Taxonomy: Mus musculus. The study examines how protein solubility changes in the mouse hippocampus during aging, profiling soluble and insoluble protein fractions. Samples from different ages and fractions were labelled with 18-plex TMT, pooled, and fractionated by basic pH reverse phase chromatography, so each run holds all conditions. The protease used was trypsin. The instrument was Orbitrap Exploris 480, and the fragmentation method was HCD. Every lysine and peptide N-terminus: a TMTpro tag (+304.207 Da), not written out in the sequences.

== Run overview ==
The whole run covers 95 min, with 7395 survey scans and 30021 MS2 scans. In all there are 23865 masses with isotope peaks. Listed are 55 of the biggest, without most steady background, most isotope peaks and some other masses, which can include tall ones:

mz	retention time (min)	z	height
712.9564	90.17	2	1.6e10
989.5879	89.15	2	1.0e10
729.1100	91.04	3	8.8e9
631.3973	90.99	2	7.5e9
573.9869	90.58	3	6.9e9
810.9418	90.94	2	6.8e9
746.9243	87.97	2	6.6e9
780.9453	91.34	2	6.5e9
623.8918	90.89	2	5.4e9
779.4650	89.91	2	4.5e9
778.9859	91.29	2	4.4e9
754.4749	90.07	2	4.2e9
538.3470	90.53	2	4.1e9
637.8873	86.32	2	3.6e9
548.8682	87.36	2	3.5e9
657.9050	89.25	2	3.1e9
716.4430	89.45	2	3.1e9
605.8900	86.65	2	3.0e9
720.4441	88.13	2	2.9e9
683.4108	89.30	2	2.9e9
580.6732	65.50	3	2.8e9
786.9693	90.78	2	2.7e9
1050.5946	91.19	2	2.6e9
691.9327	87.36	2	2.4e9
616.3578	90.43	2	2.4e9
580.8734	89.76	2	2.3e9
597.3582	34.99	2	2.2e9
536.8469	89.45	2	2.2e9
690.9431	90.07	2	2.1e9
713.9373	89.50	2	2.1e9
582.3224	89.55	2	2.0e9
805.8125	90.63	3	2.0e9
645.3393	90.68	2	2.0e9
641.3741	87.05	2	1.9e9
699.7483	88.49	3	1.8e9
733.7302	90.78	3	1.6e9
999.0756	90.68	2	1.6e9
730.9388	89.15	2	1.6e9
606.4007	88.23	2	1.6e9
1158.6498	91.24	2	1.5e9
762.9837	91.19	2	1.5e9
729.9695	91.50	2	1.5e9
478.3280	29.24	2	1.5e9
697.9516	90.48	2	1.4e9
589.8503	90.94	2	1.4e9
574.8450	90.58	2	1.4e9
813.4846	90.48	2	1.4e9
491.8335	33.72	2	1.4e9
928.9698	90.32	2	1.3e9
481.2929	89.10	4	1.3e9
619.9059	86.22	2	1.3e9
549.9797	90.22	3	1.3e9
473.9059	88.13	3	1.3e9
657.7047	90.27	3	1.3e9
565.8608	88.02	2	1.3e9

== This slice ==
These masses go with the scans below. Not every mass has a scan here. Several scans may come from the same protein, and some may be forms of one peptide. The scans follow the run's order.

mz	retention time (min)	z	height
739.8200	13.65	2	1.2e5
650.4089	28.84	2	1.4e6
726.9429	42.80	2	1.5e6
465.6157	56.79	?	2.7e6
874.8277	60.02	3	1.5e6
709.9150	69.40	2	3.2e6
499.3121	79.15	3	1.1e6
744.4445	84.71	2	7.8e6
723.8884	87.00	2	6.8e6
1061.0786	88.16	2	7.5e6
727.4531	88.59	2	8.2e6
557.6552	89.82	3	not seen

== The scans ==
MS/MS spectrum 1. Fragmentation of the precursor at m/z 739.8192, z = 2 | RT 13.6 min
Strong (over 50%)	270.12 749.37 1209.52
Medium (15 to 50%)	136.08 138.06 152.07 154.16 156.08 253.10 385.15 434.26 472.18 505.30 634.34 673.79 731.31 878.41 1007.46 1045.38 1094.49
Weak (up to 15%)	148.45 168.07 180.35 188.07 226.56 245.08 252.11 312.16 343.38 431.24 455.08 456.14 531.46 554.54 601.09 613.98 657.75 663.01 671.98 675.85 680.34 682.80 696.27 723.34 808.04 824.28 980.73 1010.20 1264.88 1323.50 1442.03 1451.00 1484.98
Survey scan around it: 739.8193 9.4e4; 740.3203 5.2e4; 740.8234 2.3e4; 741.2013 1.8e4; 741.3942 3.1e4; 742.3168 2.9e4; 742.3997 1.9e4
Interpreted peaks: 270.12 -> y2, 385.15 -> y3, 472.18 -> y4, 1045.38 -> y9, 434.26 -> b1, 505.30 -> b2, 634.34 -> b3, 749.37 -> b4, 878.41 -> b5, 1007.46 -> b6, 1094.49 -> b7, 1209.52 -> b8, 673.79 -> b9(2+), 252.11 -> y2-H2O, 253.10 -> y2-NH3, 731.31 -> prec-NH3(2+), 245.08 -> int(ED)
Likeliest peptide: EAEDEESDHN (99%)
From: Eukaryotic translation initiation factor 4 gamma 1 (Eif4g1, Q6NZJ6)

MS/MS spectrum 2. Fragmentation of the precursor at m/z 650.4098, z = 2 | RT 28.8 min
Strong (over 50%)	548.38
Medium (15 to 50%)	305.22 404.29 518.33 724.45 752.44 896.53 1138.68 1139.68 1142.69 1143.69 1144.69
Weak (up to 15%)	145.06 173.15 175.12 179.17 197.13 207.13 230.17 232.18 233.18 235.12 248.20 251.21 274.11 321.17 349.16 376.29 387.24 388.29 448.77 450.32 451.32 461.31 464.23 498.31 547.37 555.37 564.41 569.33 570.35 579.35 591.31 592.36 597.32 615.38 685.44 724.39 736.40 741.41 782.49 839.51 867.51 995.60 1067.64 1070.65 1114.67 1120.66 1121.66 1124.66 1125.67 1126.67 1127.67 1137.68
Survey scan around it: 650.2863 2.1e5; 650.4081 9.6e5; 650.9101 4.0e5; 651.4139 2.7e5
Interpreted peaks: 451.32 -> y1, 548.38 -> y2, 685.44 -> y3, 782.49 -> y4, 839.51 -> y5, 896.53 -> y6, 448.77 -> y6(2+), 404.29 -> b1, 461.31 -> b2, 518.33 -> b3, 615.38 -> b4, 752.44 -> b5, 376.29 -> a1, 724.45 -> a5, 207.13 -> int(PH-CO), 235.12 -> int(PH), 349.16 -> int(GGPH), 305.22 -> intact tag
Likeliest peptide: VGGPHPK (99%)
From: Nectin-1 (Nectin1, Q9JKF6)

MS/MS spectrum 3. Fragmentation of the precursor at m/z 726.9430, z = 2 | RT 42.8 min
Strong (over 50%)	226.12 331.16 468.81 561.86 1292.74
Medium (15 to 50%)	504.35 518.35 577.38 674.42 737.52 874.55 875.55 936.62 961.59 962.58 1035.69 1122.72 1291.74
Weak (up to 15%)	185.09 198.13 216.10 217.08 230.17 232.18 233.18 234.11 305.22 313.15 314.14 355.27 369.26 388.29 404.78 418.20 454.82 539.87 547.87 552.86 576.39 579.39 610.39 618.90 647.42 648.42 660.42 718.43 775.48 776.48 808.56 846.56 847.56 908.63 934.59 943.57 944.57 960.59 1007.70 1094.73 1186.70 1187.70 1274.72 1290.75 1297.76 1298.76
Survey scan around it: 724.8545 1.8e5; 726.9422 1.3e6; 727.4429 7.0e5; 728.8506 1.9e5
Interpreted peaks: 234.11 -> y2, 331.16 -> y3, 418.20 -> y4, 737.52 -> b1, 808.56 -> b2, 936.62 -> b3, 1035.69 -> b4, 518.35 -> b4(2+), 1122.72 -> b5, 561.86 -> b5(2+), 610.39 -> b6(2+), 674.42 -> b7(2+), 216.10 -> y2-H2O, 217.08 -> y2-NH3, 313.15 -> y3-H2O, 314.14 -> y3-NH3, 552.86 -> b5-H2O(2+), 908.63 -> a3, 1007.70 -> a4, 1094.73 -> a5, 718.43 -> prec-NH3(2+), 185.09 -> int(SP), 198.13 -> int(PQ-CO), 226.12 -> int(PQ), 305.22 -> intact tag
Likeliest peptide: KAQVSPQS (99%)
From: Serine/arginine repetitive matrix protein 1 (Srrm1, Q52KI8)

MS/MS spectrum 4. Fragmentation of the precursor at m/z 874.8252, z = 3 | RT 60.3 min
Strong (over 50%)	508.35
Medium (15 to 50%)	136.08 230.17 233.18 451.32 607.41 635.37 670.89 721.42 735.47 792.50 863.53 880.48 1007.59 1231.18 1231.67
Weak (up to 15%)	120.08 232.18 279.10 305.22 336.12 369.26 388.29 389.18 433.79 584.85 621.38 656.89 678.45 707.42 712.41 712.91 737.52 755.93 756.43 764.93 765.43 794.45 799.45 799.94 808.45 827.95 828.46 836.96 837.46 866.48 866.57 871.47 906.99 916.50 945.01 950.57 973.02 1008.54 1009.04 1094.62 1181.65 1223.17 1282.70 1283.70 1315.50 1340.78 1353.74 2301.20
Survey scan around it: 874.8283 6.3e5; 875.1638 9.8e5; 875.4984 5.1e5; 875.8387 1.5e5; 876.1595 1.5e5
Interpreted peaks: 451.32 -> y1, 508.35 -> y2, 607.41 -> y3, 678.45 -> y4, 735.47 -> y5, 792.50 -> y6, 863.53 -> y7, 950.57 -> y8, 1007.59 -> y9, 1094.62 -> y10, 1181.65 -> y11, 1282.70 -> y12, 1353.74 -> y13, 737.52 -> b1, 369.26 -> b1(2+), 866.57 -> b2, 433.79 -> b2(2+), 584.85 -> b6(2+), 635.37 -> b7(2+), 1340.78 -> b8, 670.89 -> b8(2+), 721.42 -> b9(2+), 764.93 -> b10(2+), 808.45 -> b11(2+), 836.96 -> b12(2+), 880.48 -> b13(2+), 973.02 -> b16(2+), 1008.54 -> b17(2+), 712.41 -> b9-H2O(2+), 755.93 -> b10-H2O(2+), 799.45 -> b11-H2O(2+), 827.95 -> b12-H2O(2+), 871.47 -> b13-H2O(2+), 906.99 -> b14-H2O(2+), 305.22 -> intact tag, 712.91 -> b9-H2O(2+) M+1, 756.43 -> b10-H2O(2+) M+1, 765.43 -> b10(2+) M+1, 799.94 -> b11-H2O(2+) M+1, 828.46 -> b12-H2O(2+) M+1, 837.46 -> b12(2+) M+1, 1009.04 -> b17(2+) M+1, 1283.70 -> y12 M+1
Likeliest peptide: KEGTGSTATSSGSAGGAVGK (99%)
From: Eukaryotic translation initiation factor 3 subunit H (Eif3h, Q91WK2)

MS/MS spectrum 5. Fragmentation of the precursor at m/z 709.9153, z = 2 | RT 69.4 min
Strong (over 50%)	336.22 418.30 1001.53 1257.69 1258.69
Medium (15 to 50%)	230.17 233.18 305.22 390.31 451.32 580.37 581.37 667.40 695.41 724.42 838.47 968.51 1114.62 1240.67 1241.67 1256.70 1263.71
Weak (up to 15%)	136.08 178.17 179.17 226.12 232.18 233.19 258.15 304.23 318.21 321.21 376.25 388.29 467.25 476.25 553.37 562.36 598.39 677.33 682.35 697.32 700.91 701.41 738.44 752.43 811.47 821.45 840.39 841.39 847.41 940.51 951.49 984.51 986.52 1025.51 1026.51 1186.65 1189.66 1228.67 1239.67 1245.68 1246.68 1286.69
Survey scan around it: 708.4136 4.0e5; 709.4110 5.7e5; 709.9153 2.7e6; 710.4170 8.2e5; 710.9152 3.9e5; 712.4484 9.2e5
Interpreted peaks: 451.32 -> y1, 580.37 -> y2, 667.40 -> y3, 724.42 -> y4, 838.47 -> y5, 1001.53 -> y6, 418.30 -> b1, 581.37 -> b2, 695.41 -> b3, 752.43 -> b4, 968.51 -> b6, 562.36 -> y2-H2O, 984.51 -> y6-NH3, 821.45 -> b5-H2O, 390.31 -> a1, 553.37 -> a2, 940.51 -> a6, 700.91 -> prec-H2O(2+), 701.41 -> prec-NH3(2+), 136.08 -> immonium Y, 305.22 -> intact tag
Likeliest peptide: LYNGSEK (99%)
From: Oxysterol-binding protein-related protein 8 (Osbpl8, B9EJ86)

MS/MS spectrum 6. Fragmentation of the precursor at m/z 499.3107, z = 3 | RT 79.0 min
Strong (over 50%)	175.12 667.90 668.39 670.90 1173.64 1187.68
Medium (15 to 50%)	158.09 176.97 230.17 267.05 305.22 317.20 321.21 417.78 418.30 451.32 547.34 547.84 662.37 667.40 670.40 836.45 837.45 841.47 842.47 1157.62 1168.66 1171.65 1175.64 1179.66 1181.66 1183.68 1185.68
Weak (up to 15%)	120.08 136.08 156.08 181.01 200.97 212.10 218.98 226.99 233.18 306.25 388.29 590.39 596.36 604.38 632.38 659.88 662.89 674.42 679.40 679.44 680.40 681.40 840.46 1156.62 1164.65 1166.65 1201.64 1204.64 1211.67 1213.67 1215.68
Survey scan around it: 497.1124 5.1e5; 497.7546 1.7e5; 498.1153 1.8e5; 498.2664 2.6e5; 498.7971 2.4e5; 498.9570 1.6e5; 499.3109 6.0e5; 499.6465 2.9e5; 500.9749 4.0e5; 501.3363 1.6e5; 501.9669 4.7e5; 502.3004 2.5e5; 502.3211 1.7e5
Interpreted peaks: 175.12 -> y1, 417.78 -> y4(2+), 418.30 -> b1, 547.34 -> b2, 662.37 -> b3, 547.84 -> b4(2+), 604.38 -> b5(2+), 158.09 -> y1-NH3, 305.22 -> intact tag
Likeliest peptide: LEDKLNR (99%)
From: Nuclear receptor-binding protein (Nrbp1, Q99J45)

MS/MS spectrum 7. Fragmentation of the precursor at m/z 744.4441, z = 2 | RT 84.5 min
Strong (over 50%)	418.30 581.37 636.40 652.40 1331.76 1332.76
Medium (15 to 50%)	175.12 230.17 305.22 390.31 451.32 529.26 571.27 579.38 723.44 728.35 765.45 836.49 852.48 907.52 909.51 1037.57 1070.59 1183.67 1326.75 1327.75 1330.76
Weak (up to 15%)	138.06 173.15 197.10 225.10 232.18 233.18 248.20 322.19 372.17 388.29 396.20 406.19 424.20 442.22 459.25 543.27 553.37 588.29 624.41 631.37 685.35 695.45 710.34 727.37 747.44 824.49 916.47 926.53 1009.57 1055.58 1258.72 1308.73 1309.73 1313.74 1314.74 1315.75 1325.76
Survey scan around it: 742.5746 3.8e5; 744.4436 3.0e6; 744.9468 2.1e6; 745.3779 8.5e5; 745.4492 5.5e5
Interpreted peaks: 451.32 -> y1, 579.38 -> y2, 636.40 -> y3, 765.45 -> y4, 836.49 -> y5, 907.52 -> y6, 1070.59 -> y7, 418.30 -> b1, 581.37 -> b2, 652.40 -> b3, 723.44 -> b4, 852.48 -> b5, 909.51 -> b6, 1037.57 -> b7, 747.44 -> y4-H2O, 390.31 -> a1, 553.37 -> a2, 624.41 -> a3, 695.45 -> a4, 824.49 -> a5, 1009.57 -> a7, 305.22 -> intact tag
Likeliest peptide: LYAAEGQK (99%)
From: Cullin-4B (Cul4b, A2A432)

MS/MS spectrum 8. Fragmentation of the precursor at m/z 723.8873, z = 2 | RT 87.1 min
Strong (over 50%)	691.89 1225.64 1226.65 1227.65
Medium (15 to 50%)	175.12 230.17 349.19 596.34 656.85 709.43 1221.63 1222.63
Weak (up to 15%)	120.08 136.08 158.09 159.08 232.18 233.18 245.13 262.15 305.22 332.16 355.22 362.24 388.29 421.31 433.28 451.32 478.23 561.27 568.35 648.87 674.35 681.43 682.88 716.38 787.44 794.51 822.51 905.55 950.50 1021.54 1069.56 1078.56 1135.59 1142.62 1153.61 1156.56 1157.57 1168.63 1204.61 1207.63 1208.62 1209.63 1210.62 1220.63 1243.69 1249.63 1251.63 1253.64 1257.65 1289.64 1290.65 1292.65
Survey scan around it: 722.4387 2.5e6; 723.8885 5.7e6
Interpreted peaks: 175.12 -> y1, 262.15 -> y2, 349.19 -> y3, 478.23 -> y4, 362.24 -> b1, 433.28 -> b2, 596.34 -> b3, 709.43 -> b4, 822.51 -> b5, 158.09 -> y1-NH3, 245.13 -> y2-NH3, 332.16 -> y3-NH3, 561.27 -> y5-CH4SO, 674.35 -> y6-CH4SO, 787.44 -> y7-CH4SO, 950.50 -> y8-CH4SO, 1021.54 -> y9-CH4SO, 905.55 -> b6-CH4SO, 568.35 -> a3, 681.43 -> a4, 794.51 -> a5, 691.89 -> prec-CH4SO(2+), 136.08 -> immonium Y, 305.22 -> intact tag
Likeliest peptide: GAYLLM(ox)ESSR (99%)
From: Monoglyceride lipase (Mgll, O35678)

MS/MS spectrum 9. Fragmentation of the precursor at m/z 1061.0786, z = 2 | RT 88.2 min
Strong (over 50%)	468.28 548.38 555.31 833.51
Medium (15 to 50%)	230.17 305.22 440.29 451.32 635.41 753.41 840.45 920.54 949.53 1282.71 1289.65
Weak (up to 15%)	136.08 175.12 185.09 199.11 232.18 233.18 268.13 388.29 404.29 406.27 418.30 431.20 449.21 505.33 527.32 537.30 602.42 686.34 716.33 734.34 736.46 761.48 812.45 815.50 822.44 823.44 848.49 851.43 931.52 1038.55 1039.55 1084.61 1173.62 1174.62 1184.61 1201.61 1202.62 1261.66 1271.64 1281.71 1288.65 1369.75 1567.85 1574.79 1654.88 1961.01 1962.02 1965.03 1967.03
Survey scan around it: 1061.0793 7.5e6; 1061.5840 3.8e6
Interpreted peaks: 451.32 -> y1, 548.38 -> y2, 635.41 -> y3, 736.46 -> y4, 833.51 -> y5, 920.54 -> y6, 1281.71 -> y9, 468.28 -> b1, 555.31 -> b2, 753.41 -> b4, 840.45 -> b5, 1038.55 -> b7, 1201.61 -> b8, 1288.65 -> b9, 815.50 -> y5-H2O, 537.30 -> b2-H2O, 822.44 -> b5-H2O, 440.29 -> a1, 527.32 -> a2, 812.45 -> a5, 1173.62 -> a8, 185.09 -> int(SP), 199.11 -> int(PT), 449.21 -> int(SPTY), 136.08 -> immonium Y, 305.22 -> intact tag, 823.44 -> b5-H2O M+1, 1289.65 -> b9 M+1
Likeliest peptide: YSPTSPTYSPTSPK (99%)
From: DNA-directed RNA polymerase II subunit RPB1 (Polr2a, P08775)

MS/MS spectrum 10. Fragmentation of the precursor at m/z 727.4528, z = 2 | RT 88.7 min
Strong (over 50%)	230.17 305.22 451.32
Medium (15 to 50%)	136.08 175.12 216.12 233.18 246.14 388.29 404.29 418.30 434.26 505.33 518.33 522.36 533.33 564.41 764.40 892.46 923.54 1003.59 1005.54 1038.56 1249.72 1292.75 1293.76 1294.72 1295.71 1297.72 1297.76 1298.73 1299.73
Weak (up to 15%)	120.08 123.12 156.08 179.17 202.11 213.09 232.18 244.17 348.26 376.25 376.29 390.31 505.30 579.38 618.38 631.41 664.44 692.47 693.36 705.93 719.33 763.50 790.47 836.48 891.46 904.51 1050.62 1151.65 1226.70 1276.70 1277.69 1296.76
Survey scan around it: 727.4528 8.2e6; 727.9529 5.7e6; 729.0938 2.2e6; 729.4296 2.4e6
Interpreted peaks: 451.32 -> y1, 664.44 -> y3, 836.48 -> y5, 1050.62 -> y7, 404.29 -> b1, 505.33 -> b2, 790.47 -> b5, 904.51 -> b6, 1003.59 -> b7, 376.29 -> a1, 305.22 -> intact tag
Likeliest peptide: VTLGDNVK (99%)
From: Short transient receptor potential channel 6 (Trpc6, Q61143)

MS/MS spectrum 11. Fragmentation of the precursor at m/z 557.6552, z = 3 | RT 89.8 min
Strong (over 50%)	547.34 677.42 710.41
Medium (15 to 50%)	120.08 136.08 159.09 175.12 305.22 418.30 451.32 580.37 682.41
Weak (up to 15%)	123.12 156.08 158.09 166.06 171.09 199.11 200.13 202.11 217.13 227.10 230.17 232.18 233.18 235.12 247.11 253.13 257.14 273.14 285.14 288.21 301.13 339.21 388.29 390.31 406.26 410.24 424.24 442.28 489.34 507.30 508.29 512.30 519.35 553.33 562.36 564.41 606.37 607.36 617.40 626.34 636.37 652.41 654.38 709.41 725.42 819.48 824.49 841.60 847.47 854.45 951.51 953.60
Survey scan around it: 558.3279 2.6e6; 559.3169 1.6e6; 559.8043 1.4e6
Interpreted peaks: 451.32 -> y1, 580.37 -> y2, 677.42 -> y3, 339.21 -> y3(2+), 824.49 -> y4, 418.30 -> b1, 547.34 -> b2, 710.41 -> b3, 847.47 -> b4, 424.24 -> b4(2+), 562.36 -> y2-H2O, 390.31 -> a1, 519.35 -> a2, 682.41 -> a3, 819.48 -> a4, 199.11 -> int(PE-CO), 227.10 -> int(PE), 257.14 -> int(HF-CO), 273.14 -> int(YH-CO), 285.14 -> int(HF), 301.13 -> int(YH), 120.08 -> immonium F, 136.08 -> immonium Y, 305.22 -> intact tag
Likeliest peptide: LEYHFPEK (99%)
From: 3-phosphoinositide-dependent protein kinase 1 (Pdpk1, Q9Z2A0)

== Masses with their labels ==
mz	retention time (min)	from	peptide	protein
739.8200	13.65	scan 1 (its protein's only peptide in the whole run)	EAEDEESDHN	Eif4g1 (rests on one peptide)
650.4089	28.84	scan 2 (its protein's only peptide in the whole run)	VGGPHPK	Nectin1 (rests on one peptide)
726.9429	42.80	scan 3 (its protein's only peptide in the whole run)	KAQVSPQS	Srrm1 (rests on one peptide)
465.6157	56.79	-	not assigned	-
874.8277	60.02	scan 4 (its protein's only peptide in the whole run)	KEGTGSTATSSGSAGGAVGK	Eif3h (rests on one peptide)
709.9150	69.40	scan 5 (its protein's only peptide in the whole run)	LYNGSEK	Osbpl8 (rests on one peptide)
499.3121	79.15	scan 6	LEDKLNR	Nrbp1
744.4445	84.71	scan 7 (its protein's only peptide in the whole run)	LYAAEGQK	Cul4b (rests on one peptide)
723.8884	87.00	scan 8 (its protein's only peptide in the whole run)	GAYLLM(ox)ESSR	Mgll (rests on one peptide)
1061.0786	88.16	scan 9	YSPTSPTYSPTSPK	Polr2a
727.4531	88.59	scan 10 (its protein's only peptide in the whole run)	VTLGDNVK	Trpc6 (rests on one peptide)
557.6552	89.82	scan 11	LEYHFPEK	Pdpk1